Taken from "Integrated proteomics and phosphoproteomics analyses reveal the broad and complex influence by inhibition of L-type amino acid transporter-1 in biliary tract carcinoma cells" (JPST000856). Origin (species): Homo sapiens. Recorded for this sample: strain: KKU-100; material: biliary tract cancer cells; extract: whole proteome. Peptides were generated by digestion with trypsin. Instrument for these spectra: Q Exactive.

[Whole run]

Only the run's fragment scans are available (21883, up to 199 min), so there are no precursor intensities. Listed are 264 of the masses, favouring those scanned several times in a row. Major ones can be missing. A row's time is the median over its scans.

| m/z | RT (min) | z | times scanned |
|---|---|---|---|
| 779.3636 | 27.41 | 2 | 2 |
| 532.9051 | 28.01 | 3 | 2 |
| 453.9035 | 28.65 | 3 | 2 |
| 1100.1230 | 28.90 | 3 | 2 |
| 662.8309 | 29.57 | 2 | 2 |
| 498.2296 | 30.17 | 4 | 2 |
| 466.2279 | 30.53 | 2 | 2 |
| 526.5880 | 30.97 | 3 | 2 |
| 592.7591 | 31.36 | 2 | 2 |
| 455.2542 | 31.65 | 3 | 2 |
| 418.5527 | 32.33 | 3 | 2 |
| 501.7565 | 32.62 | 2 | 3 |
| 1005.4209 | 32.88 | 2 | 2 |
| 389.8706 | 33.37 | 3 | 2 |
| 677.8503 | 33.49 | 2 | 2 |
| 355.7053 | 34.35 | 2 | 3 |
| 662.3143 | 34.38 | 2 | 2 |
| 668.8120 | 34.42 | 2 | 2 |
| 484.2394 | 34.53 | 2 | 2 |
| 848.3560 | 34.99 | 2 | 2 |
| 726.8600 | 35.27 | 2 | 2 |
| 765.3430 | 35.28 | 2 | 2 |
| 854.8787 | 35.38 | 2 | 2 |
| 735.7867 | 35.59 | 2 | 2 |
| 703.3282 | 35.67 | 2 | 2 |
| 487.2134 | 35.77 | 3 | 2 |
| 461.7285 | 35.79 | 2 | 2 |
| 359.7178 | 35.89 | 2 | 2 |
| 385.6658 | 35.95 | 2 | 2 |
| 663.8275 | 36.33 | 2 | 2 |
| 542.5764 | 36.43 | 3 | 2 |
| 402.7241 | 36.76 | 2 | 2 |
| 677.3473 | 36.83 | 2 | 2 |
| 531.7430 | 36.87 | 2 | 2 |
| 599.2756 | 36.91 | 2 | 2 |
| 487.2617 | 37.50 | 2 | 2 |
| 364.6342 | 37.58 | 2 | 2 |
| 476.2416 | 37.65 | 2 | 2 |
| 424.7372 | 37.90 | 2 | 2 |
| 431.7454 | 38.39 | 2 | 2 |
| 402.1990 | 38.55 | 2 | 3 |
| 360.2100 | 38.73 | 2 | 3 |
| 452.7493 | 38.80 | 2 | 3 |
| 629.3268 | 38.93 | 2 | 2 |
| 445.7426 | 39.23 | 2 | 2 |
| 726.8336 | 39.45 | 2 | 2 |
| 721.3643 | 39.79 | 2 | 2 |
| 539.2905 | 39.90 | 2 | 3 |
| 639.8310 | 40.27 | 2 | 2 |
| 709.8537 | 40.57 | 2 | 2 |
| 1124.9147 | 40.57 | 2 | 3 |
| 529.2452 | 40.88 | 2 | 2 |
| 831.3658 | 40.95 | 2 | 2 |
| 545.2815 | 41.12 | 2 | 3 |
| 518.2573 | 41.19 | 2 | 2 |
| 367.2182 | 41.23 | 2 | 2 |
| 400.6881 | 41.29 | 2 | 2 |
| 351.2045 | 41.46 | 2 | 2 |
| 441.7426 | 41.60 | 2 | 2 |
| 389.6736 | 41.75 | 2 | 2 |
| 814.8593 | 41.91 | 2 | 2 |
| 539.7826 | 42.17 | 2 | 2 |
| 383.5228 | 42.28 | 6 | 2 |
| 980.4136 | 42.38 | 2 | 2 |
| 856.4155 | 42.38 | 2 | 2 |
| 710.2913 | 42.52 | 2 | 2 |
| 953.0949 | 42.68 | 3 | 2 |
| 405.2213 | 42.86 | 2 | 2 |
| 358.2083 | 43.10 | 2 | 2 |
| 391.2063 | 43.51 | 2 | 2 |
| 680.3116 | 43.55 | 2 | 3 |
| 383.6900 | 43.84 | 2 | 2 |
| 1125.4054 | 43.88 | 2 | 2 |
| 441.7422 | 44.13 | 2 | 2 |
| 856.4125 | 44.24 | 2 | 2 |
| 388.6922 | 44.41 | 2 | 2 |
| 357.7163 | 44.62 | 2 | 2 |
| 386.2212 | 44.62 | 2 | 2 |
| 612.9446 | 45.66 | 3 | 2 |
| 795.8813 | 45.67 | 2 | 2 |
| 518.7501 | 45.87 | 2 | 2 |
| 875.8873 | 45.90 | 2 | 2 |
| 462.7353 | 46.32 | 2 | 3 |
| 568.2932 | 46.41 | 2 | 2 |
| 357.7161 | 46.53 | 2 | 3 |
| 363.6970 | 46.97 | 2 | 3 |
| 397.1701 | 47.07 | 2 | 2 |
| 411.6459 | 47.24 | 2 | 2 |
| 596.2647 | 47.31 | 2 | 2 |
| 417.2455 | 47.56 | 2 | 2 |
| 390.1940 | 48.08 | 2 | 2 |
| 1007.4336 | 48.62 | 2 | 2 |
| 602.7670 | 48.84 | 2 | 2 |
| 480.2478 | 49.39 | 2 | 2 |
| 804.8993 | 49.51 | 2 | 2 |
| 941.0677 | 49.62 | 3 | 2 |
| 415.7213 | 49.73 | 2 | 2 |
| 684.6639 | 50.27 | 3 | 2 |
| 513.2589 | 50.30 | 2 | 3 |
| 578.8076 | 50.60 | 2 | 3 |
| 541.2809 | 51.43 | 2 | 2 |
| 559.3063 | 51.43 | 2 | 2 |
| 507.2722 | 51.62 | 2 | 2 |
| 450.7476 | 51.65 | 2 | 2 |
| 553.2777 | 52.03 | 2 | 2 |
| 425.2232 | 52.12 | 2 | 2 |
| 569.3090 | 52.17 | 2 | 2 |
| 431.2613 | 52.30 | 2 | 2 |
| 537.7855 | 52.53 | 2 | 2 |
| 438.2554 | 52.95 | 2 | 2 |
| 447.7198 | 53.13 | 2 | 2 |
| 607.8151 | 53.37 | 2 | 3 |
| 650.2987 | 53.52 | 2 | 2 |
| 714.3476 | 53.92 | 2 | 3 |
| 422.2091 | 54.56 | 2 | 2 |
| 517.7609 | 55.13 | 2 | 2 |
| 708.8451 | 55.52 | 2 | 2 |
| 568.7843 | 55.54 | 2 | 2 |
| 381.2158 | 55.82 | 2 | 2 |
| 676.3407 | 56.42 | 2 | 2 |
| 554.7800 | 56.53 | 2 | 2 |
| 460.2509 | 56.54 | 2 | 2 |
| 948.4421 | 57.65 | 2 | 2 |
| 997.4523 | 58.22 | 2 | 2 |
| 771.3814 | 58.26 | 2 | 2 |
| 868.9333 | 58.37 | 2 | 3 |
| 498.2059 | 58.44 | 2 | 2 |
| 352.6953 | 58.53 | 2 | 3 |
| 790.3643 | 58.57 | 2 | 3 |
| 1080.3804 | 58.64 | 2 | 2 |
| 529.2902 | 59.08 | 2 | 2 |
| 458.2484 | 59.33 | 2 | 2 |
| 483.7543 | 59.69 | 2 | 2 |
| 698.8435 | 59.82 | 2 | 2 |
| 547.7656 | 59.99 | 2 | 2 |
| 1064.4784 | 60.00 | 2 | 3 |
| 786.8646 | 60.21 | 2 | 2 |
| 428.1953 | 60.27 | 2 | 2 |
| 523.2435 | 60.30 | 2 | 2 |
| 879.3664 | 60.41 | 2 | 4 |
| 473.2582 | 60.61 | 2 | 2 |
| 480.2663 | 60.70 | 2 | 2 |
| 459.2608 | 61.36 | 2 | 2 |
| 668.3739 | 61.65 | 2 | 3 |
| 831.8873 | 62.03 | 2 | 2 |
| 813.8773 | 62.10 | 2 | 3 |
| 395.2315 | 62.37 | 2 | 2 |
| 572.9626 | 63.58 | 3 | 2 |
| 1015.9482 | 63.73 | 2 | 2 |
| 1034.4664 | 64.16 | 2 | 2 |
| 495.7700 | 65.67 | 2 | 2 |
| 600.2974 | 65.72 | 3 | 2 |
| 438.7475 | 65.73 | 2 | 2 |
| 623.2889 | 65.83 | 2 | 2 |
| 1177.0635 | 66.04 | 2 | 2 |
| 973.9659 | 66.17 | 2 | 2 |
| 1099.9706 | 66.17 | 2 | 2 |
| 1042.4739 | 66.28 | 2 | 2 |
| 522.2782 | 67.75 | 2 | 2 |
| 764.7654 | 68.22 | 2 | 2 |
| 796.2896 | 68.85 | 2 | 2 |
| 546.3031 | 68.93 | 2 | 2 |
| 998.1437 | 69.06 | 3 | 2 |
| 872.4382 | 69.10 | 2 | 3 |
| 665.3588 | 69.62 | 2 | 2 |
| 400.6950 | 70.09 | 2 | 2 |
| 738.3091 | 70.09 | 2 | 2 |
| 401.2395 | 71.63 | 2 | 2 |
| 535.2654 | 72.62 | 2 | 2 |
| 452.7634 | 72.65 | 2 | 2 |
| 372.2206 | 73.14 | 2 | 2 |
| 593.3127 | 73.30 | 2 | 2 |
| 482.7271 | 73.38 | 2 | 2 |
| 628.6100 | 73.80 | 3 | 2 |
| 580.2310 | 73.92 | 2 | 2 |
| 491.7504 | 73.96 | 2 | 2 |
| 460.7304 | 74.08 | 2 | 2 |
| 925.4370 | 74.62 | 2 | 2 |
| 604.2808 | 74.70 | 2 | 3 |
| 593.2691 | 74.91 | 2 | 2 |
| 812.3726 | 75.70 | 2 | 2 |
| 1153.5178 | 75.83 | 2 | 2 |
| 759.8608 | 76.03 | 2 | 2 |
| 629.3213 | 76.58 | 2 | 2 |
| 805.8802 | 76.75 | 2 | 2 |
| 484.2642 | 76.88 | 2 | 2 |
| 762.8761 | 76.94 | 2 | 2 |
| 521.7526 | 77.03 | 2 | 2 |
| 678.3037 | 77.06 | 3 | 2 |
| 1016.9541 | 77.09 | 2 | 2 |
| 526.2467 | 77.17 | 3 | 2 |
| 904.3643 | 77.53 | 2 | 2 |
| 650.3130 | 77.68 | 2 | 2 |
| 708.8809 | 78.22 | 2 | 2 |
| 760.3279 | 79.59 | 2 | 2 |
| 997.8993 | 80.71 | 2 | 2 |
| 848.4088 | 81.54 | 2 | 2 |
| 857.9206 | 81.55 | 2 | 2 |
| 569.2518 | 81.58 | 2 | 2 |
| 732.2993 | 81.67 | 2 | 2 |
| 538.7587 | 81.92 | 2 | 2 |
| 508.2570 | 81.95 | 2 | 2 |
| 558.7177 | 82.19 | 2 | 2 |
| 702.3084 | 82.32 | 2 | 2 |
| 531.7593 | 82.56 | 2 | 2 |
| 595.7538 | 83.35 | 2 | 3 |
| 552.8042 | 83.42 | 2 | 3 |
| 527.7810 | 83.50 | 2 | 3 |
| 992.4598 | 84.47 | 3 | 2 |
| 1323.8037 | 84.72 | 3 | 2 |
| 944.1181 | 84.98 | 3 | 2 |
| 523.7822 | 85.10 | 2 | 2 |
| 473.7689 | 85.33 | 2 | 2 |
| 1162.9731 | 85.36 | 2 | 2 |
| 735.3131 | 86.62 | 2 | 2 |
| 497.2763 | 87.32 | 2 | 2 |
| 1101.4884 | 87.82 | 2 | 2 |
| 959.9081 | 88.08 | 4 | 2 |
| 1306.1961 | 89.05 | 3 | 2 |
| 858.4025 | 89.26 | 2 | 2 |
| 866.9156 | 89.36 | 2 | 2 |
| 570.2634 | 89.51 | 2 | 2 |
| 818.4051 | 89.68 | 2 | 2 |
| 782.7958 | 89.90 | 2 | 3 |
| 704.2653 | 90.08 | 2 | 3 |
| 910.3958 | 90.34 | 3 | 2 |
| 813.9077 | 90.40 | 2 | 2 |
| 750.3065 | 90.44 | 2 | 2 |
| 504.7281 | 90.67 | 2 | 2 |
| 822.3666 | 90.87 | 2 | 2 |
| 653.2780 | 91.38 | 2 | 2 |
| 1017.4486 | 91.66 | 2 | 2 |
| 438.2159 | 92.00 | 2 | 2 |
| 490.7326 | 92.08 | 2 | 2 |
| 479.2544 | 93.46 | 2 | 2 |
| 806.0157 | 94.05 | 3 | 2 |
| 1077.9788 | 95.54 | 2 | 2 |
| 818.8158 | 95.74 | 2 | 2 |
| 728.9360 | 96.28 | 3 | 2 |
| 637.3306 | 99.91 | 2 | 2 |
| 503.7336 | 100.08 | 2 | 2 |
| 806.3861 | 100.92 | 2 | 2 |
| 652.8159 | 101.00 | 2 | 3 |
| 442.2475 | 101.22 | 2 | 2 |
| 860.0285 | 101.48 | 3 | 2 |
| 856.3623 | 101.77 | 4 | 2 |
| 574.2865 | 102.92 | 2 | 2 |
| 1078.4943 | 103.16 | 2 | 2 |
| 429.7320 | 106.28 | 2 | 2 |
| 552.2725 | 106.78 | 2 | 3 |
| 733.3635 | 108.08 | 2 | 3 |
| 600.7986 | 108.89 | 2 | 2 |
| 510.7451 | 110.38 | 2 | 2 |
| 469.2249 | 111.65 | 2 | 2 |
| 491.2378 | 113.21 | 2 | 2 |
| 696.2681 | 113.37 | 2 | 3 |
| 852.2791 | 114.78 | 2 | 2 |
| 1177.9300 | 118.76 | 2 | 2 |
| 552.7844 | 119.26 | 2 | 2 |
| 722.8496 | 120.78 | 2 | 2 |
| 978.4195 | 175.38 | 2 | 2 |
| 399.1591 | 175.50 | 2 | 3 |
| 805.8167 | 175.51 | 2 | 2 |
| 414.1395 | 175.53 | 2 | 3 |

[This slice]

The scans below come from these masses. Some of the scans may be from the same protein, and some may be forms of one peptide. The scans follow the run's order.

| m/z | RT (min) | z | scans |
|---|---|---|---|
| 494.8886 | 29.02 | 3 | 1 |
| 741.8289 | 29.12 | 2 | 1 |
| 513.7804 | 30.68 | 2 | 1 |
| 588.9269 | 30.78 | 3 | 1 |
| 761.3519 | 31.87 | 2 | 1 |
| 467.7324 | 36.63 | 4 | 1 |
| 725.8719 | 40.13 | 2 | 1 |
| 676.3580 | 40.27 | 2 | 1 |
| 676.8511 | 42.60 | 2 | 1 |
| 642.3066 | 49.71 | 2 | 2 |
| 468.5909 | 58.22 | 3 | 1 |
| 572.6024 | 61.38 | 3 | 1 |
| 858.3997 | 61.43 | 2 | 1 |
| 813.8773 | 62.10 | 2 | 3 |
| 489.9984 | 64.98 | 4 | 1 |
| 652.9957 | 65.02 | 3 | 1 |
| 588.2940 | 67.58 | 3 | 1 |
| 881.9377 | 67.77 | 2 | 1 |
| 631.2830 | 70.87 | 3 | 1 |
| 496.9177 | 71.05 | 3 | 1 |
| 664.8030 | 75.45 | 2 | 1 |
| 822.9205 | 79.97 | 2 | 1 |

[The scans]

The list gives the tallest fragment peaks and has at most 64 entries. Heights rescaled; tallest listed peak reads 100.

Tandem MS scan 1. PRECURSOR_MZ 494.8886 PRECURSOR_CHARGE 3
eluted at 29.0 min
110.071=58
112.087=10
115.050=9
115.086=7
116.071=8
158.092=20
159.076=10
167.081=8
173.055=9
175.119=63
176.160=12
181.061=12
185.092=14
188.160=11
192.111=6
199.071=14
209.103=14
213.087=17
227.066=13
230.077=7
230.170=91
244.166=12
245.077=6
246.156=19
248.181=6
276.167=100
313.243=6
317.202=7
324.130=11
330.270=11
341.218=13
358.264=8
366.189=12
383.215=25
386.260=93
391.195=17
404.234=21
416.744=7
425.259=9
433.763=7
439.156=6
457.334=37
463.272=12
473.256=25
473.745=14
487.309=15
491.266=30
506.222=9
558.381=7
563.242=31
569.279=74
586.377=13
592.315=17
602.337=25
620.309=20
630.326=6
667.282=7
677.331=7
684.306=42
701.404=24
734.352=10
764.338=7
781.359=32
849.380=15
Fragment ions: 175.119 [y1]; 276.167 [y2]; 391.195 [y3]; 506.222 [y4]; 563.242 [y5]; 317.202 [b1]; 404.234 [b2]; 491.266 [b3]; 620.309 [b4]; 677.331 [b5]; 734.352 [b6]; 849.380 [b7]; 158.092 [y1-NH3]; 473.256 [b3-H2O]; 463.272 [a3]; 592.315 [a4]; 230.077 [internal GGD]; 112.087 [immonium R-NH3]; 230.170 [tag ion]
Likeliest peptide: [TMT6plex]-SSSEGGDAGN[Deamidated]DTR
Assignment confidence: 99%
Other candidates: none close
From: Hepatoma-derived growth factor-related protein 3 (HDGFL3, Q9Y3E1)

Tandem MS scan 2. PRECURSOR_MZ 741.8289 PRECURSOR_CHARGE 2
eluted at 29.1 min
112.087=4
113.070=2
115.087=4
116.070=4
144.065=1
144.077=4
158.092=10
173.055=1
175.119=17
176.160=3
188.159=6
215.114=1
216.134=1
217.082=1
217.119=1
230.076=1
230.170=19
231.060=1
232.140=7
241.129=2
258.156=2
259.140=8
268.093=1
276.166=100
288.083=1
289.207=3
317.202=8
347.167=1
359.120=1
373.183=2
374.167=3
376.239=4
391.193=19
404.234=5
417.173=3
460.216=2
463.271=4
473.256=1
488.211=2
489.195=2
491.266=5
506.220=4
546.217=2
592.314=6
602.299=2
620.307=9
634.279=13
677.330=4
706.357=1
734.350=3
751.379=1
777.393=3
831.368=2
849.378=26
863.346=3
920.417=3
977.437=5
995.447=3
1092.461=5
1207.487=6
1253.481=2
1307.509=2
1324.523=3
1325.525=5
Same neutral mass as scan 1, at another charge and at about the same time. The peaks in common include that scan's b4, b5, b6, b7, y1, y2, y3 and y4.
Fragment ions: 175.119 [y1]; 276.166 [y2]; 391.193 [y3]; 506.220 [y4]; 634.279 [y6]; 863.346 [y9]; 317.202 [b1]; 404.234 [b2]; 491.266 [b3]; 620.307 [b4]; 677.330 [b5]; 734.350 [b6]; 849.378 [b7]; 920.417 [b8]; 977.437 [b9]; 1092.461 [b10]; 1207.487 [b11]; 158.092 [y1-NH3]; 258.156 [y2-H2O]; 259.140 [y2-NH3]; 373.183 [y3-H2O]; 374.167 [y3-NH3]; 488.211 [y4-H2O]; 489.195 [y4-NH3]; 546.217 [y5-NH3]; 473.256 [b3-H2O]; 602.299 [b4-H2O]; 831.368 [b7-H2O]; 289.207 [a1]; 376.239 [a2]; 463.271 [a3]; 592.314 [a4]; 706.357 [a6]; 173.055 [internal GD]; 217.082 [internal SE]; 230.076 [internal GGD]; 231.060 [internal N[Deamidated]D]; 288.083 [internal GN[Deamidated]D]; 359.120 [internal EGGD]; 112.087 [immonium R-NH3]; 230.170 [tag ion]
Likeliest peptide: [TMT6plex]-SSSEGGDAGN[Deamidated]DTR
Assignment confidence: 99%
Other candidates: none close
From: Hepatoma-derived growth factor-related protein 3 (HDGFL3, Q9Y3E1)

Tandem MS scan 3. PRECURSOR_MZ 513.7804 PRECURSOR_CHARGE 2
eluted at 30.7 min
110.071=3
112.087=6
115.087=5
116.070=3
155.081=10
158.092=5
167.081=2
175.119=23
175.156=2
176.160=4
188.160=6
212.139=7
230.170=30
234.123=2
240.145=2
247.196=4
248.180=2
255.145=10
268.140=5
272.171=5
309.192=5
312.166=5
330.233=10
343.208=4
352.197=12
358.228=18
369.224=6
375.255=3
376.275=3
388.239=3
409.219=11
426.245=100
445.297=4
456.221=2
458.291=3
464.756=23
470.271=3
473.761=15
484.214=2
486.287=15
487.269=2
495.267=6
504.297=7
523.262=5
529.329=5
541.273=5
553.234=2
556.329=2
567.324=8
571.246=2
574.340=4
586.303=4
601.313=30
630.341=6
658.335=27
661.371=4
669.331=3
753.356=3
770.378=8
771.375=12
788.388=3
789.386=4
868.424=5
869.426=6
Fragment ions: 175.119 [y1]; 272.171 [y2]; 369.224 [y3]; 426.245 [y4]; 541.273 [y5]; 669.331 [y6]; 358.228 [b1]; 486.287 [b2]; 601.313 [b3]; 658.335 [b4]; 158.092 [y1-NH3]; 255.145 [y2-NH3]; 352.197 [y3-NH3]; 409.219 [y4-NH3]; 330.233 [a1]; 458.291 [a2]; 630.341 [a4]; 155.081 [internal GP]; 112.087 [immonium R-NH3]; 230.170 [tag ion]
Likeliest peptide: [TMT6plex]-QQN[Deamidated]GPPR
Assignment confidence: 99%
Other candidates: none close
From: PDZ and LIM domain protein 5 (PDLIM5, Q96HC4)

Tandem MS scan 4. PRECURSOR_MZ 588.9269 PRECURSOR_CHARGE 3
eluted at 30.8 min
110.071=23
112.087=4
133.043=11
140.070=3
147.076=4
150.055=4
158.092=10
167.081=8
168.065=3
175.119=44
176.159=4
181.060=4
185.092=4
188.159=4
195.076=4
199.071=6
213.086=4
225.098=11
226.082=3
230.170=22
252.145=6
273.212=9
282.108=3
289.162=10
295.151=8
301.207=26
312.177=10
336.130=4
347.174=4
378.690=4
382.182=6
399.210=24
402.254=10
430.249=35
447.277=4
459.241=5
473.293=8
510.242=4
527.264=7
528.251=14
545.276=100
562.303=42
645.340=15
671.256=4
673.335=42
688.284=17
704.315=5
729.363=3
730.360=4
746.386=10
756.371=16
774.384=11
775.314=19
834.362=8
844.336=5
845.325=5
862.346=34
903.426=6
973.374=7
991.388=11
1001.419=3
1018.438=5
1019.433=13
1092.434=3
Fragment ions: 175.119 [y1]; 312.177 [y2]; 399.210 [y3]; 528.251 [y4]; 688.284 [y5]; 775.314 [y6]; 862.346 [y7]; 991.388 [y8]; 1092.434 [y9]; 301.207 [b1]; 430.249 [b2]; 545.276 [b3]; 673.335 [b4]; 774.384 [b5]; 903.426 [b6]; 158.092 [y1-NH3]; 295.151 [y2-NH3]; 382.182 [y3-NH3]; 510.242 [y4-H2O]; 671.256 [y5-NH3]; 336.130 [y5-NH3²⁺]; 844.336 [y7-H2O]; 845.325 [y7-NH3]; 973.374 [y8-H2O]; 527.264 [b3-H2O]; 756.371 [b5-H2O]; 273.212 [a1]; 402.254 [a2]; 645.340 [a4]; 746.386 [a5]; 225.098 [internal SH]; 110.071 [immonium H]; 112.087 [immonium R-NH3]; 133.043 [immonium C(cam)]; 230.170 [tag ion]
Likeliest peptide: [TMT6plex]-AEDQTESSC[Carbamidomethyl]ESHR
Assignment confidence: 99%
Other candidates: none close
From: Multiple myeloma tumor-associated protein 2 (MMTAG2, Q9BU76)

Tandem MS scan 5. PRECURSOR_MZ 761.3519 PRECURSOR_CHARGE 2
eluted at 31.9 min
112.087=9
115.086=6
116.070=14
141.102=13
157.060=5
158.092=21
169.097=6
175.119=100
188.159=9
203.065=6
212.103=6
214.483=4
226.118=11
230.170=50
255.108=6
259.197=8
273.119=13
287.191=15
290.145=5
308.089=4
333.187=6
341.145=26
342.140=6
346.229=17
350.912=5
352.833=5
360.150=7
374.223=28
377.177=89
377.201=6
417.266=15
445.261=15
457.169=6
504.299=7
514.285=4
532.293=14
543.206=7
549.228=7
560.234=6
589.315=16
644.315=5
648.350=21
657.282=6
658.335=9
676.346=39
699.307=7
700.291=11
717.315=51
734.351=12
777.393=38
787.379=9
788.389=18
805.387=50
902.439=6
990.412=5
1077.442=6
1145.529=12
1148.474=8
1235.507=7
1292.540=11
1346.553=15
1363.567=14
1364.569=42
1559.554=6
Fragment ions: 175.119 [y1]; 290.145 [y2]; 377.177 [y3]; 549.228 [y5]; 717.315 [y7]; 990.412 [y10]; 1077.442 [y11]; 1148.474 [y12]; 1235.507 [y13]; 287.191 [b1]; 374.223 [b2]; 445.261 [b3]; 532.293 [b4]; 589.315 [b5]; 676.346 [b6]; 805.387 [b7]; 902.439 [b8]; 1145.529 [b11]; 158.092 [y1-NH3]; 273.119 [y2-NH3]; 360.150 [y3-NH3]; 699.307 [y7-H2O]; 700.291 [y7-NH3]; 514.285 [b4-H2O]; 658.335 [b6-H2O]; 787.379 [b7-H2O]; 259.197 [a1]; 346.229 [a2]; 417.266 [a3]; 504.299 [a4]; 648.350 [a6]; 777.393 [a7]; 141.102 [internal PA-CO]; 169.097 [internal PA]; 203.065 [internal DS]; 226.118 [internal PAG]; 341.145 [internal PAGD]; 543.206 [internal PAGDSD]; 112.087 [immonium R-NH3]; 230.170 [tag ion]
Likeliest peptide: [TMT6plex]-GSASGSEPAGDSDR
Assignment confidence: 99%
Other candidates: none close
From: Biotin--protein ligase (HLCS, P50747)

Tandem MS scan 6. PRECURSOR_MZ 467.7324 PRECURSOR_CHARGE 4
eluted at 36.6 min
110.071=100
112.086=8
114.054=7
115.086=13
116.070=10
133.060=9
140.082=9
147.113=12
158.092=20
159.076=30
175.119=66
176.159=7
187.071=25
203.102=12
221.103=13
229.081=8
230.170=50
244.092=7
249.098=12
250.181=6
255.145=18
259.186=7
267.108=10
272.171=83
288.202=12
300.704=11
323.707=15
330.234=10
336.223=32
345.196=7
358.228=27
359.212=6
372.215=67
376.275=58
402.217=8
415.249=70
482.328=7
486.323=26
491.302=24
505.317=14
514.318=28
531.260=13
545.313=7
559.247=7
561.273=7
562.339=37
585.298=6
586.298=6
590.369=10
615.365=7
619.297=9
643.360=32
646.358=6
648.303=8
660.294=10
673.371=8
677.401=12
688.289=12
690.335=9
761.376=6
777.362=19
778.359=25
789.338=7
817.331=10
Fragment ions: 175.119 [y1]; 272.171 [y2]; 358.228 [b1]; 415.249 [b2]; 514.318 [b3]; 643.360 [b4]; 158.092 [y1-NH3]; 255.145 [y2-NH3]; 330.234 [a1]; 486.323 [a3]; 615.365 [a4]; 110.071 [immonium H]; 112.086 [immonium R-NH3]; 230.170 [tag ion]
Likeliest peptide: [TMT6plex]-QGVEHEASRDEEPR
Assignment confidence: 90%
Other candidates: none close
From: Ly6/PLAUR domain-containing protein 3 (LYPD3, O95274)

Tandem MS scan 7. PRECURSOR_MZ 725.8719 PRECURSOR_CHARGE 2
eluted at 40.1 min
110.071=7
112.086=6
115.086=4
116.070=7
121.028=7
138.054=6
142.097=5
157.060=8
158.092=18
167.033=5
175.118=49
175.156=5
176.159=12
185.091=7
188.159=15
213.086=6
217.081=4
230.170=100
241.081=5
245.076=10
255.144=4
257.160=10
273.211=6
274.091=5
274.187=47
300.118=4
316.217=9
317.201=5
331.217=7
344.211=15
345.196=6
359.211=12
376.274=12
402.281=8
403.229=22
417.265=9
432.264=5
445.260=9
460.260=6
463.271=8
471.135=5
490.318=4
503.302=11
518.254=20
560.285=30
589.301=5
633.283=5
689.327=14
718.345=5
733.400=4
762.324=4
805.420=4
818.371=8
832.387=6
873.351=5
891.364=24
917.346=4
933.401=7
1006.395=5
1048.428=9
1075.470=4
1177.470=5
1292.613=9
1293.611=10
Fragment ions: 376.274 [y1]; 490.318 [y2]; 733.400 [y4]; 359.211 [b1]; 460.260 [b2]; 589.301 [b3]; 718.345 [b4]; 832.387 [b5]; 1075.470 [b7]; 331.217 [a1]; 432.264 [a2]; 230.170 [tag ion]
Likeliest peptide: [TMT6plex]-ETEENENK[TMT6plex]
Assignment confidence: 90%
Other candidates: none close
From: RB1-inducible coiled-coil protein 1 (RB1CC1, Q8TDY2)

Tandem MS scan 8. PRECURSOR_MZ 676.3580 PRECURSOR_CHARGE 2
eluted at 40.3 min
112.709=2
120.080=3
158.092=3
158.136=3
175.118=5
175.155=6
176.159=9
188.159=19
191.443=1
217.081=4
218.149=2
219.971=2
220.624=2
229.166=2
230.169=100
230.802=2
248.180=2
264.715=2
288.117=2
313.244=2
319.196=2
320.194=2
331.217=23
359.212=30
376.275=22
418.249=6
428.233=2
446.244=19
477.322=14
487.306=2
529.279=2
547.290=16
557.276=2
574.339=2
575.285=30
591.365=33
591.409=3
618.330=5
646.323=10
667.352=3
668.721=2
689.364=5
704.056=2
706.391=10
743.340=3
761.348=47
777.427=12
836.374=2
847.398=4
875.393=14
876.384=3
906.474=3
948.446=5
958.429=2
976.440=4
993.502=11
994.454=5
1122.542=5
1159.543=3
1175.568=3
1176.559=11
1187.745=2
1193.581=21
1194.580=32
Fragment ions: 376.275 [y1]; 477.322 [y2]; 591.365 [y3]; 706.391 [y4]; 777.427 [y5]; 906.474 [y6]; 993.502 [y7]; 359.212 [b1]; 446.244 [b2]; 575.285 [b3]; 646.323 [b4]; 761.348 [b5]; 875.393 [b6]; 976.440 [b7]; 574.339 [y3-NH3]; 689.364 [y4-NH3]; 428.233 [b2-H2O]; 557.276 [b3-H2O]; 743.340 [b5-H2O]; 958.429 [b7-H2O]; 331.217 [a1]; 418.249 [a2]; 547.290 [a3]; 618.330 [a4]; 847.398 [a6]; 948.446 [a7]; 667.352 [prec-H2O²⁺]; 217.081 [internal SE]; 288.117 [internal SEA]; 230.169 [tag ion]
Likeliest peptide: [TMT6plex]-ESEADNTK[TMT6plex]
Assignment confidence: 99%
Other candidates: none close
From: PDZ and LIM domain protein 5 (PDLIM5, Q96HC4)

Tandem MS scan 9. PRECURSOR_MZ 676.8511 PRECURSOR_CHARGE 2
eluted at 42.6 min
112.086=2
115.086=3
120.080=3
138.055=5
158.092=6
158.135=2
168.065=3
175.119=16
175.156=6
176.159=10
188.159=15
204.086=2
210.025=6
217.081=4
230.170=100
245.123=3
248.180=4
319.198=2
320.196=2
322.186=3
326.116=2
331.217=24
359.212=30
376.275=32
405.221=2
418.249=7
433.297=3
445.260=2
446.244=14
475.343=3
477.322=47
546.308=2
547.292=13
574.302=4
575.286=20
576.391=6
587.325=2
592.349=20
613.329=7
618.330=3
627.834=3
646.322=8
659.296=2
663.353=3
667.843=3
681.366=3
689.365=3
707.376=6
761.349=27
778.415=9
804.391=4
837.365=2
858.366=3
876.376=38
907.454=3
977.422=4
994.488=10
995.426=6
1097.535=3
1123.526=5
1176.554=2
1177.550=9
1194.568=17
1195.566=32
Against scan 8, the neutral mass is about 0.99 Da heavier. Recurring here: scan 8's b1, b2, b3, b4, b5, y1 and y2. Shifted by that mass: scan 8's b6 to 876.376, b7 to 977.422, y3 to 592.349, y4 to 707.376, y5 to 778.415.
Fragment ions: 376.275 [y1]; 477.322 [y2]; 592.349 [y3]; 707.376 [y4]; 778.415 [y5]; 907.454 [y6]; 994.488 [y7]; 359.212 [b1]; 446.244 [b2]; 575.286 [b3]; 646.322 [b4]; 761.349 [b5]; 876.376 [b6]; 977.422 [b7]; 689.365 [y4-H2O]; 858.366 [b6-H2O]; 331.217 [a1]; 418.249 [a2]; 547.292 [a3]; 618.330 [a4]; 667.843 [prec-H2O²⁺]; 217.081 [internal SE]; 230.170 [tag ion]
Likeliest peptide: [TMT6plex]-ESEADN[Deamidated]TK[TMT6plex]
Assignment confidence: 99%
Other candidates: none close
From: PDZ and LIM domain protein 5 (PDLIM5, Q96HC4)

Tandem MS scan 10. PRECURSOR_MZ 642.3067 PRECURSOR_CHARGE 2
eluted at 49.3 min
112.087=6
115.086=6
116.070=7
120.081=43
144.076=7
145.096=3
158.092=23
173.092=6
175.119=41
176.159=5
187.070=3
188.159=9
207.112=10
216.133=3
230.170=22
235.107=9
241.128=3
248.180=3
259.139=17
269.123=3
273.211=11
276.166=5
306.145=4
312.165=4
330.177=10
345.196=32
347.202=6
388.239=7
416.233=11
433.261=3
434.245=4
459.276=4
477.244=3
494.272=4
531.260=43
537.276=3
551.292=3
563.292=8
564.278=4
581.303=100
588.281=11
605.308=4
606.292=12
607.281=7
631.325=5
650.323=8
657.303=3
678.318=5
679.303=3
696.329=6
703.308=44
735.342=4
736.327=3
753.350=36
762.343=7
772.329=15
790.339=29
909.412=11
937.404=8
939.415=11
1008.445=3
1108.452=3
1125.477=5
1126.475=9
Fragment ions: 175.119 [y1]; 276.166 [y2]; 347.202 [y3]; 494.272 [y4]; 581.303 [y5]; 696.329 [y6]; 753.350 [y7]; 939.415 [y9]; 345.196 [b1]; 416.233 [b2]; 531.260 [b3]; 588.281 [b4]; 703.308 [b5]; 790.339 [b6]; 937.404 [b7]; 1008.445 [b8]; 158.092 [y1-NH3]; 259.139 [y2-NH3]; 330.177 [y3-NH3]; 477.244 [y4-NH3]; 563.292 [y5-H2O]; 564.278 [y5-NH3]; 678.318 [y6-H2O]; 679.303 [y6-NH3]; 735.342 [y7-H2O]; 736.327 [y7-NH3]; 772.329 [b6-H2O]; 388.239 [a2]; 762.343 [a6]; 909.412 [a7]; 145.096 [internal AT-CO]; 173.092 [internal AT]; 187.070 [internal AN[Deamidated]]; 207.112 [internal SF-CO]; 235.107 [internal SF]; 306.145 [internal SFA]; 112.087 [immonium R-NH3]; 120.081 [immonium F]; 230.170 [tag ion]
Likeliest peptide: [TMT6plex]-DAN[Deamidated]GN[Deamidated]SFATR
Assignment confidence: 99%
Other candidates: none close
From: Small ribosomal subunit protein eS4, X isoform (RPS4X, P62701) (or a close relative)

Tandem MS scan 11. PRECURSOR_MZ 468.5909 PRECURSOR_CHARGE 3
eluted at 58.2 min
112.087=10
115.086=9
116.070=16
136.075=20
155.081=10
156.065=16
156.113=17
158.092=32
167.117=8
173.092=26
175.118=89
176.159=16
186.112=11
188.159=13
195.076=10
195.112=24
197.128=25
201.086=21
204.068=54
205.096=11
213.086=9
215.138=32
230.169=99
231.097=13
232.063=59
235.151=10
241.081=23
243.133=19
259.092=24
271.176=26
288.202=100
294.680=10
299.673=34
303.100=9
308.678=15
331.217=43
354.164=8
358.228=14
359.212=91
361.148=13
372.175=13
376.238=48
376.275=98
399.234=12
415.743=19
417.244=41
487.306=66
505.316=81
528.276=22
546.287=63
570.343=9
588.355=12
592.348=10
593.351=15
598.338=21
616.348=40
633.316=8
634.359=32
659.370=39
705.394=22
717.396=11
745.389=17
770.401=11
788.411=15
Fragment ions: 175.118 [y1]; 417.244 [y3]; 659.370 [y5]; 788.411 [y6]; 487.306 [b3]; 616.348 [b4]; 745.389 [b5]; 158.092 [y1-NH3]; 399.234 [y3-H2O]; 770.401 [y6-H2O]; 598.338 [b4-H2O]; 588.355 [a4]; 717.396 [a5]; 354.164 [internal EEI-H2O]; 372.175 [internal EEI]; 112.087 [immonium R-NH3]; 230.169 [tag ion]
Likeliest peptide: [TMT6plex]-GTVEEEIIER
Assignment confidence: 80%
Other candidates: [TMT6plex]-GTVEEIEIER, 15%
Two adjacent residues could be the other way round.
From: Chromodomain-helicase-DNA-binding protein 2 (CHD2, O14647), if the peptide is right

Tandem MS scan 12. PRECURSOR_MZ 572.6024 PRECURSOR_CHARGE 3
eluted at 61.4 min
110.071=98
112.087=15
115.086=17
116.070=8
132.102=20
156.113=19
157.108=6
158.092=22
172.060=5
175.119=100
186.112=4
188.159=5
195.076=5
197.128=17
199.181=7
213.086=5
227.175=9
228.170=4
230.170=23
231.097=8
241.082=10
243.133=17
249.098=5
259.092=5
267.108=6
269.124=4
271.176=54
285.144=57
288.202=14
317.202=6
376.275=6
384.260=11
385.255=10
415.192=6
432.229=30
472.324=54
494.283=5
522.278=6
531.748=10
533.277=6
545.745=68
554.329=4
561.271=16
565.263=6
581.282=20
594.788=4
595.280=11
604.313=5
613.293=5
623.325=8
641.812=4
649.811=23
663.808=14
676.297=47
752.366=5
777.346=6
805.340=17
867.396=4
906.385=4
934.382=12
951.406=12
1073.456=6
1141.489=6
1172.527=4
Fragment ions: 132.102 [y1]; 317.202 [b1]; 432.229 [b2]; 561.271 [b3]; 676.297 [b4]; 805.340 [b5]; 934.382 [b6]; 545.745 [b7²⁺]; 595.280 [b8²⁺]; 663.808 [b9²⁺]; 243.133 [y2-H2O]; 1073.456 [b7-NH3]; 1172.527 [b8-NH3]; 533.277 [a3]; 777.346 [a5]; 906.385 [a6]; 415.192 [internal EER]; 522.278 [internal ERVH]; 110.071 [immonium H]; 112.087 [immonium R-NH3]; 230.170 [tag ion]
Likeliest peptide: [TMT6plex]-SDEDEERVHEEL
Assignment confidence: 99%
Other candidates: none close
From: Peptidyl-prolyl cis-trans isomerase FKBP10 (FKBP10, Q96AY3)

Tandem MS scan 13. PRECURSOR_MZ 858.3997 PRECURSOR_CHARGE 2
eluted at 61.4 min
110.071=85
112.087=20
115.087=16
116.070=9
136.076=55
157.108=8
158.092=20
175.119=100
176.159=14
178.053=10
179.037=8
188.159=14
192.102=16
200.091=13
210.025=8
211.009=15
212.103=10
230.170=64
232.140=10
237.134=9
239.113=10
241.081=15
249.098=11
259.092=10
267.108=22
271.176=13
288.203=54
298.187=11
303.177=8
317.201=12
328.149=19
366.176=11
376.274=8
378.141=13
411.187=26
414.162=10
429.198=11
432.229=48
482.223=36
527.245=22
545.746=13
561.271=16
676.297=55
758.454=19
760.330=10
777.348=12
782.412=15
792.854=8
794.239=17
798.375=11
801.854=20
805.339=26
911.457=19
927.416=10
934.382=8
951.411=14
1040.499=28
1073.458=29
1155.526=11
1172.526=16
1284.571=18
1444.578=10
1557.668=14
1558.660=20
Same neutral mass as scan 12, at another charge and at about the same time. The peaks in common include that scan's b1, b2, b3, b4, b5, b6 and b7²⁺.
Fragment ions: 527.245 [y4]; 782.412 [y6]; 911.457 [y7]; 1040.499 [y8]; 1155.526 [y9]; 1284.571 [y10]; 317.201 [b1]; 432.229 [b2]; 561.271 [b3]; 676.297 [b4]; 805.339 [b5]; 934.382 [b6]; 545.746 [b7²⁺]; 792.854 [b11²⁺]; 1073.458 [b7-NH3]; 1172.526 [b8-NH3]; 777.348 [a5]; 366.176 [internal VHE]; 110.071 [immonium H]; 112.087 [immonium R-NH3]; 230.170 [tag ion]
Likeliest peptide: [TMT6plex]-SDEDEERVHEEL
Assignment confidence: 99%
Other candidates: none close
From: Peptidyl-prolyl cis-trans isomerase FKBP10 (FKBP10, Q96AY3)

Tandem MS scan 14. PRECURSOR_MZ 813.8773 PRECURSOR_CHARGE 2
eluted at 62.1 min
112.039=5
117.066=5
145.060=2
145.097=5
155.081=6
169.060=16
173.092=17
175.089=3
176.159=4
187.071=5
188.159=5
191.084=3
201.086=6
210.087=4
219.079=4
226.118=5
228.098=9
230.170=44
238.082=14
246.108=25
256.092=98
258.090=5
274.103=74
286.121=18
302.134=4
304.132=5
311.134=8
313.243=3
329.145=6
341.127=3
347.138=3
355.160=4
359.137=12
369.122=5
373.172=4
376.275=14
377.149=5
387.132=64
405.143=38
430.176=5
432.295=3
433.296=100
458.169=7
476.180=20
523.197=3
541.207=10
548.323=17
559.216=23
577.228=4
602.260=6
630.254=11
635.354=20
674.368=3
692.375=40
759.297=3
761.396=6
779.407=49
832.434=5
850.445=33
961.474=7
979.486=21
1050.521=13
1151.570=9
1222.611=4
Fragment ions: 376.275 [y1]; 433.296 [y2]; 548.323 [y3]; 635.354 [y4]; 692.375 [y5]; 779.407 [y6]; 850.445 [y7]; 979.486 [y8]; 1050.521 [y9]; 1151.570 [y10]; 1222.611 [y11]; 187.071 [b2]; 274.103 [b3]; 405.143 [b4]; 476.180 [b5]; 577.228 [b6]; 674.368 [y5-H2O]; 761.396 [y6-H2O]; 832.434 [y7-H2O]; 961.474 [y8-H2O]; 169.060 [b2-H2O]; 256.092 [b3-H2O]; 387.132 [b4-H2O]; 458.169 [b5-H2O]; 559.216 [b6-H2O]; 630.254 [b7-H2O]; 759.297 [b8-H2O]; 246.108 [a3]; 377.149 [a4]; 117.066 [internal GS-CO]; 145.060 [internal GS]; 145.097 [internal AT-CO]; 155.081 [internal AT-H2O]; 173.092 [internal AT]; 191.084 [internal SM-CO]; 201.086 [internal AE]; 219.079 [internal SM]; 286.121 [internal MAT-H2O]; 302.134 [internal TAE]; 304.132 [internal MAT]; 347.138 [internal GSMA]; 373.172 [internal ATAE]; 230.170 [tag ion]
Likeliest peptide: [Acetyl]-SGSMATAEASGSDGK[TMT6plex]
Assignment confidence: 99%
Other candidates: none close
From: Cytochrome b5 type B (CYB5B, O43169)

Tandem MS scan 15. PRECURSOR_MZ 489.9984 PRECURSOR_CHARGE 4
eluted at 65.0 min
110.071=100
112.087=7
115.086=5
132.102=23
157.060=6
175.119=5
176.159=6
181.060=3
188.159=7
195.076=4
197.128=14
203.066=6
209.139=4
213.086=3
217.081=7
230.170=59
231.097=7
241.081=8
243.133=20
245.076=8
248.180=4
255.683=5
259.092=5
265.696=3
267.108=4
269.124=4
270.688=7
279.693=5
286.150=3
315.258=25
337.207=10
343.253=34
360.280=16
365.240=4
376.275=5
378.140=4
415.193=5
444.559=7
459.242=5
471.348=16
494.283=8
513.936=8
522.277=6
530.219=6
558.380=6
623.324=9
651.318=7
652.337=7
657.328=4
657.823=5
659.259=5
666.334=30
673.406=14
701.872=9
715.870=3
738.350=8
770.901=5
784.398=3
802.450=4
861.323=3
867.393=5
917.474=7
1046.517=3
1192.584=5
Against scan 12, this peptide measures about 241.18 Da heavier. Shared peaks include scan 12's y1. Shifted by that mass: that scan's b1 to 558.380 (b3 here), b2 to 673.406 (b4 here), b3 to 802.450 (b5 here), b4 to 917.474 (b6 here), b5 to 1046.517 (b7 here).
Fragment ions: 132.102 [y1]; 471.348 [b2]; 558.380 [b3]; 279.693 [b3²⁺]; 673.406 [b4]; 337.207 [b4²⁺]; 802.450 [b5]; 917.474 [b6]; 459.242 [b6²⁺]; 1046.517 [b7]; 666.334 [b9²⁺]; 444.559 [b9³⁺]; 715.870 [b10²⁺]; 784.398 [b11²⁺]; 243.133 [y2-H2O]; 270.688 [b3-H2O²⁺]; 657.328 [b9-H2O²⁺]; 657.823 [b9-NH3²⁺]; 203.066 [internal SD]; 217.081 [internal DE-CO]; 231.097 [internal EE-CO]; 241.081 [internal EE-H2O]; 245.076 [internal DE]; 259.092 [internal EE]; 267.108 [internal HE]; 286.150 [internal ER]; 415.193 [internal EER]; 522.277 [internal ERVH]; 530.219 [internal DEER]; 110.071 [immonium H]; 112.087 [immonium R-NH3]; 230.170 [tag ion]
Likeliest peptide: LK[TMT6plex]SDEDEERVHEEL
Assignment confidence: 99%
Other candidates: none close
From: Peptidyl-prolyl cis-trans isomerase FKBP10 (FKBP10, Q96AY3)

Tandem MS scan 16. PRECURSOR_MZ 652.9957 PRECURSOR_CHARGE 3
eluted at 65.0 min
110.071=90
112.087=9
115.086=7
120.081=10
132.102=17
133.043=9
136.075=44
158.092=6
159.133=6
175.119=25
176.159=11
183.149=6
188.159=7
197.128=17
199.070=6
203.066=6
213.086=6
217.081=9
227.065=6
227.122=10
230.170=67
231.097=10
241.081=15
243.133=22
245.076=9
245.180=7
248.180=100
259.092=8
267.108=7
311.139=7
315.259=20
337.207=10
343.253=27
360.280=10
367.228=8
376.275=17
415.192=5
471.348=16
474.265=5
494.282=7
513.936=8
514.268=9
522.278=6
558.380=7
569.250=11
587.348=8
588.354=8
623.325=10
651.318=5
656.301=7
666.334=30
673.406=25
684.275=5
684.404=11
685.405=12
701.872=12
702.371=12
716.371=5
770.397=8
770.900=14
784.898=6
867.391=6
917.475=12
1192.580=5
Same neutral mass as scan 15, in a different charge state and at about the same time. Shared peaks include that scan's b2, b3, b4, b4²⁺, b6, b9²⁺ and y1.
Fragment ions: 132.102 [y1]; 471.348 [b2]; 558.380 [b3]; 673.406 [b4]; 337.207 [b4²⁺]; 917.475 [b6]; 666.334 [b9²⁺]; 243.133 [y2-H2O]; 415.192 [internal EER]; 522.278 [internal ERVH]; 110.071 [immonium H]; 112.087 [immonium R-NH3]; 230.170 [tag ion]
Likeliest peptide: LK[TMT6plex]SDEDEERVHEEL
Assignment confidence: 75%
Other candidates: another sequence or form, 25%
From: Peptidyl-prolyl cis-trans isomerase FKBP10 (FKBP10, Q96AY3), if the peptide is right

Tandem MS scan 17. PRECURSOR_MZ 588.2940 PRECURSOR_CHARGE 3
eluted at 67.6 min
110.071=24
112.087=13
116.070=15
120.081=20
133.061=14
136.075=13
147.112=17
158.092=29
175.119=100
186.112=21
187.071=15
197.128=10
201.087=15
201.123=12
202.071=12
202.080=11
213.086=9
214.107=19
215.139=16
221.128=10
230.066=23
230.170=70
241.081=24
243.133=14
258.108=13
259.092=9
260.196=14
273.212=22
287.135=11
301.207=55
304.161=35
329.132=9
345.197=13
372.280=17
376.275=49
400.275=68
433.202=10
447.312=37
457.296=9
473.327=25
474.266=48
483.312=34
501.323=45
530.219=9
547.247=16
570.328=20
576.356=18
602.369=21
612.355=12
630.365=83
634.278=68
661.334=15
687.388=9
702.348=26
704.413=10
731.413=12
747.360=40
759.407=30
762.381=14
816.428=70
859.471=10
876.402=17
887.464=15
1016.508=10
Fragment ions: 175.119 [y1]; 304.161 [y2]; 433.202 [y3]; 547.247 [y4]; 634.278 [y5]; 747.360 [y6]; 876.402 [y7]; 301.207 [b1]; 400.275 [b2]; 501.323 [b3]; 630.365 [b4]; 759.407 [b5]; 816.428 [b6]; 887.464 [b7]; 1016.508 [b8]; 158.092 [y1-NH3]; 287.135 [y2-NH3]; 530.219 [y4-NH3]; 483.312 [b3-H2O]; 612.355 [b4-H2O]; 273.212 [a1]; 372.280 [a2]; 473.327 [a3]; 602.369 [a4]; 731.413 [a5]; 859.471 [a7]; 187.071 [internal Q[Deamidated]G]; 201.087 [internal AE]; 201.123 [internal VT]; 202.080 [internal SN]; 215.139 [internal EL-CO]; 241.081 [internal EQ[Deamidated]-H2O]; 243.133 [internal EL]; 258.108 [internal Q[Deamidated]GA]; 259.092 [internal EQ[Deamidated]]; 112.087 [immonium R-NH3]; 230.170 [tag ion]
Likeliest peptide: [TMT6plex]-AVTEQ[Deamidated]GAELSNEER
Assignment confidence: 99%
Other candidates: none close
From: 14-3-3 protein theta (YWHAQ, P27348)

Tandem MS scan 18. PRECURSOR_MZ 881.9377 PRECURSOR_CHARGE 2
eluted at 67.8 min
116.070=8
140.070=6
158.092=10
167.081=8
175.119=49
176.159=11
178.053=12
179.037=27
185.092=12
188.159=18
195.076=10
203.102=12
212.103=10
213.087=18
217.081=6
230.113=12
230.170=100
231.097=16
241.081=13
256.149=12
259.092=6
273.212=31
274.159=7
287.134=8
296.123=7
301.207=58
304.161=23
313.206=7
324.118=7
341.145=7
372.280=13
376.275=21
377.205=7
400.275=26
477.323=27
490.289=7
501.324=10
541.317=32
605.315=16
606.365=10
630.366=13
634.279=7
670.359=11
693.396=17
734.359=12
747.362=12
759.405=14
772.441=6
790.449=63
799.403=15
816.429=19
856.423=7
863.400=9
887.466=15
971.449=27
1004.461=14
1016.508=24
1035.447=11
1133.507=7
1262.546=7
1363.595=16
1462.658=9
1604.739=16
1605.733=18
The same neutral mass as scan 17, in a different charge state and at about the same time. Shared peaks include that scan's b5, b6, b7, b8, y1, y2, y5 and y6.
Fragment ions: 175.119 [y1]; 304.161 [y2]; 634.279 [y5]; 747.362 [y6]; 1004.461 [y9]; 1133.507 [y10]; 1262.546 [y11]; 1363.595 [y12]; 1462.658 [y13]; 301.207 [b1]; 400.275 [b2]; 501.324 [b3]; 630.366 [b4]; 759.405 [b5]; 816.429 [b6]; 887.466 [b7]; 1016.508 [b8]; 158.092 [y1-NH3]; 287.134 [y2-NH3]; 799.403 [b6-NH3]; 273.212 [a1]; 372.280 [a2]; 230.170 [tag ion]
Likeliest peptide: [TMT6plex]-AVTEQ[Deamidated]GAELSNEER
Assignment confidence: 99%
Other candidates: none close
From: 14-3-3 protein theta (YWHAQ, P27348)

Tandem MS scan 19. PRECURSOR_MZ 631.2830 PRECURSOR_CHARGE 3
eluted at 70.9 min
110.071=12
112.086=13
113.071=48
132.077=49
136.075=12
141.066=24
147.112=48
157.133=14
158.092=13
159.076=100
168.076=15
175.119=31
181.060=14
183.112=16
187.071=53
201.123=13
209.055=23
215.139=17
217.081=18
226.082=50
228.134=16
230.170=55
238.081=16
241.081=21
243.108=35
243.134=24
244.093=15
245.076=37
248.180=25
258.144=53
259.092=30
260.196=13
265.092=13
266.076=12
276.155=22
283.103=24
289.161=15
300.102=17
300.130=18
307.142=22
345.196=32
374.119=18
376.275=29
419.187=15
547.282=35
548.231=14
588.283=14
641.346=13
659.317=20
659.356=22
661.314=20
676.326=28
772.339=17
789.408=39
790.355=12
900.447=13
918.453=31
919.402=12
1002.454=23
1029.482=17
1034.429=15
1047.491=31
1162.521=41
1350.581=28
Fragment ions: none
Likeliest peptide: unidentified

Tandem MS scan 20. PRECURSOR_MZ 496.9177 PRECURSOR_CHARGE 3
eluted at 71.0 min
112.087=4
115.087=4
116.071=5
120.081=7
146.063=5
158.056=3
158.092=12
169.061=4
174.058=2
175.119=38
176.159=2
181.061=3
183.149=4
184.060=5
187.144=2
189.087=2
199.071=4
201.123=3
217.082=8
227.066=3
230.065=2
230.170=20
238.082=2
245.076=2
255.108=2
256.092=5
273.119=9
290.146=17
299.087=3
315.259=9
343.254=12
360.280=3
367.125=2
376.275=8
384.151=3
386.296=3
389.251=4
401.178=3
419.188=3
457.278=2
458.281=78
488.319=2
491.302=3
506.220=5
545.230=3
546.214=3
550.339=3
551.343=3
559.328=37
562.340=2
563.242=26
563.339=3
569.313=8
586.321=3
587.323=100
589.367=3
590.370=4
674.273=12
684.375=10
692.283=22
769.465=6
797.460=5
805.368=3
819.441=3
Fragment ions: 175.119 [y1]; 290.146 [y2]; 419.188 [y3]; 506.220 [y4]; 563.242 [y5]; 692.283 [y6]; 805.368 [y7]; 343.254 [b1]; 458.281 [b2]; 587.323 [b3]; 684.375 [b4]; 797.460 [b5]; 158.092 [y1-NH3]; 273.119 [y2-NH3]; 401.178 [y3-H2O]; 545.230 [y5-H2O]; 546.214 [y5-NH3]; 674.273 [y6-H2O]; 569.313 [b3-H2O]; 315.259 [a1]; 559.328 [a3]; 769.465 [a5]; 189.087 [internal SE-CO]; 199.071 [internal SE-H2O]; 217.082 [internal SE]; 227.066 [internal DE-H2O]; 245.076 [internal DE]; 112.087 [immonium R-NH3]; 230.170 [tag ion]
Likeliest peptide: [TMT6plex]-IDEPLEGSEDR
Assignment confidence: 99%
Other candidates: none close
From: Heterogeneous nuclear ribonucleoprotein K (HNRNPK, P61978)

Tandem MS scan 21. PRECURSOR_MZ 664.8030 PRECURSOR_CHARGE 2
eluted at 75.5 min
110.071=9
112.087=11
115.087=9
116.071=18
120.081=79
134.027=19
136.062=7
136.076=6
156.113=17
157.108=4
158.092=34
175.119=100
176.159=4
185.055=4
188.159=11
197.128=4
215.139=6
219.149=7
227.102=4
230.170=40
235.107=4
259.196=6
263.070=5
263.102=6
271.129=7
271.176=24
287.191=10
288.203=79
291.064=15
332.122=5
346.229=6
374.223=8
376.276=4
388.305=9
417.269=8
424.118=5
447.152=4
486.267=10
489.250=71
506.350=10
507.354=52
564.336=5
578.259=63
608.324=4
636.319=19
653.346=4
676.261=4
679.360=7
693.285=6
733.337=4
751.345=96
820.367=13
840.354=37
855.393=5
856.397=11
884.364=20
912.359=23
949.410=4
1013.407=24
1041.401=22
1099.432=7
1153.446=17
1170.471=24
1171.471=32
Fragment ions: none
Likeliest peptide: not identified

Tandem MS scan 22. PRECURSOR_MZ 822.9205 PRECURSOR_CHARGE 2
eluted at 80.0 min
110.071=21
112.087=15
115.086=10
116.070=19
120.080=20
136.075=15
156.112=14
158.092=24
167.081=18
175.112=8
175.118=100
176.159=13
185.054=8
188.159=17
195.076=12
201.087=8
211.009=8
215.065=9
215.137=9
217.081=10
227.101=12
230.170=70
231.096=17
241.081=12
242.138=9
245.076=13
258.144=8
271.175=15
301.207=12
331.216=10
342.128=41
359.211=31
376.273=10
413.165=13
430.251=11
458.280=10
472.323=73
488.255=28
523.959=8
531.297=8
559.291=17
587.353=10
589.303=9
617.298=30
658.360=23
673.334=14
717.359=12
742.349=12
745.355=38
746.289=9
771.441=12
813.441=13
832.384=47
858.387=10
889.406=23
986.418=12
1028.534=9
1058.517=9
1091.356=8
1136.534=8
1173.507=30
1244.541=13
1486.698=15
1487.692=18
Fragment ions: 175.118 [y1]; 472.323 [y4]; 587.353 [y5]; 813.441 [y7]; 1028.534 [y9]; 359.211 [b1]; 488.255 [b2]; 617.298 [b3]; 745.355 [b4]; 832.384 [b5]; 1173.507 [b8]; 1244.541 [b9]; 158.092 [y1-NH3]; 271.175 [y2-NH3]; 331.216 [a1]; 589.303 [a3]; 717.359 [a4]; 217.081 [internal ED-CO]; 227.101 [internal PE]; 245.076 [internal ED]; 342.128 [internal PED]; 413.165 [internal PEDA]; 112.087 [immonium R-NH3]; 230.170 [tag ion]
Likeliest peptide: [TMT6plex]-EEEQSPEDALLR
Assignment confidence: 99%
Other candidates: none close
From: SUN domain-containing ossification factor (SUCO, Q9UBS9)

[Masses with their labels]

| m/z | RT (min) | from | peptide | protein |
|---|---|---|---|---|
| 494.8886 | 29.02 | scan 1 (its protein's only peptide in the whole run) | [TMT6plex]-SSSEGGDAGN[Deamidated]DTR | HDGFL3 (rests on one peptide) |
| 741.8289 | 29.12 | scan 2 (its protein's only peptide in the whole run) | [TMT6plex]-SSSEGGDAGN[Deamidated]DTR | HDGFL3 (rests on one peptide) |
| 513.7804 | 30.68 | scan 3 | [TMT6plex]-QQN[Deamidated]GPPR | PDLIM5 |
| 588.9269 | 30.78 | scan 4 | [TMT6plex]-AEDQTESSC[Carbamidomethyl]ESHR | MMTAG2 |
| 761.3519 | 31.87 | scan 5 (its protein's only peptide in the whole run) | [TMT6plex]-GSASGSEPAGDSDR | HLCS (rests on one peptide) |
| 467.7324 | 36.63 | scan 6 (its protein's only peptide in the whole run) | [TMT6plex]-QGVEHEASRDEEPR | LYPD3 (rests on one peptide) |
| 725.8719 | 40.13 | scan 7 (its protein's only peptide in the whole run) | [TMT6plex]-ETEENENK[TMT6plex] | RB1CC1 (rests on one peptide) |
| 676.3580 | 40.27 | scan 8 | [TMT6plex]-ESEADNTK[TMT6plex] | PDLIM5 |
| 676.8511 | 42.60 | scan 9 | [TMT6plex]-ESEADN[Deamidated]TK[TMT6plex] | PDLIM5 |
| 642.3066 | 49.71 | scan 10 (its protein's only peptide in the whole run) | [TMT6plex]-DAN[Deamidated]GN[Deamidated]SFATR | RPS4X (or a close relative) (rests on one peptide) |
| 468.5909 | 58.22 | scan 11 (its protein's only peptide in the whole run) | [TMT6plex]-GTVEEEIIER (uncertain) | CHD2, if the peptide is right (rests on one peptide) |
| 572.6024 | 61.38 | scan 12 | [TMT6plex]-SDEDEERVHEEL | FKBP10 |
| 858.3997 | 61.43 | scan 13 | [TMT6plex]-SDEDEERVHEEL | FKBP10 |
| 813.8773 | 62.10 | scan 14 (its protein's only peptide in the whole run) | [Acetyl]-SGSMATAEASGSDGK[TMT6plex] | CYB5B (rests on one peptide) |
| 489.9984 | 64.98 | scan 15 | LK[TMT6plex]SDEDEERVHEEL | FKBP10 |
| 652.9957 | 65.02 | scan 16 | LK[TMT6plex]SDEDEERVHEEL (uncertain) | FKBP10, if the peptide is right |
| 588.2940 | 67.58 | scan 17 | [TMT6plex]-AVTEQ[Deamidated]GAELSNEER | YWHAQ |
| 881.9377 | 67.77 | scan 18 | [TMT6plex]-AVTEQ[Deamidated]GAELSNEER | YWHAQ |
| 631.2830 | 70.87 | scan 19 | unknown | - |
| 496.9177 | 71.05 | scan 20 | [TMT6plex]-IDEPLEGSEDR | HNRNPK |
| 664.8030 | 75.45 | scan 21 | unknown | - |
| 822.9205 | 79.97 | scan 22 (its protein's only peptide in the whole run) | [TMT6plex]-EEEQSPEDALLR | SUCO (rests on one peptide) |

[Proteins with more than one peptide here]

- Scans 3, 8 and 9: 2 peptides of PDZ and LIM domain protein 5 (PDLIM5, Q96HC4). These scans cover residues 234-240 and 297-304 of its 596 residues.
- Scans 12, 13 and 15: 2 peptides of Peptidyl-prolyl cis-trans isomerase FKBP10 (FKBP10, Q96AY3). These scans cover residues 569-582 of its 582 residues. Scan 16 may belong here too.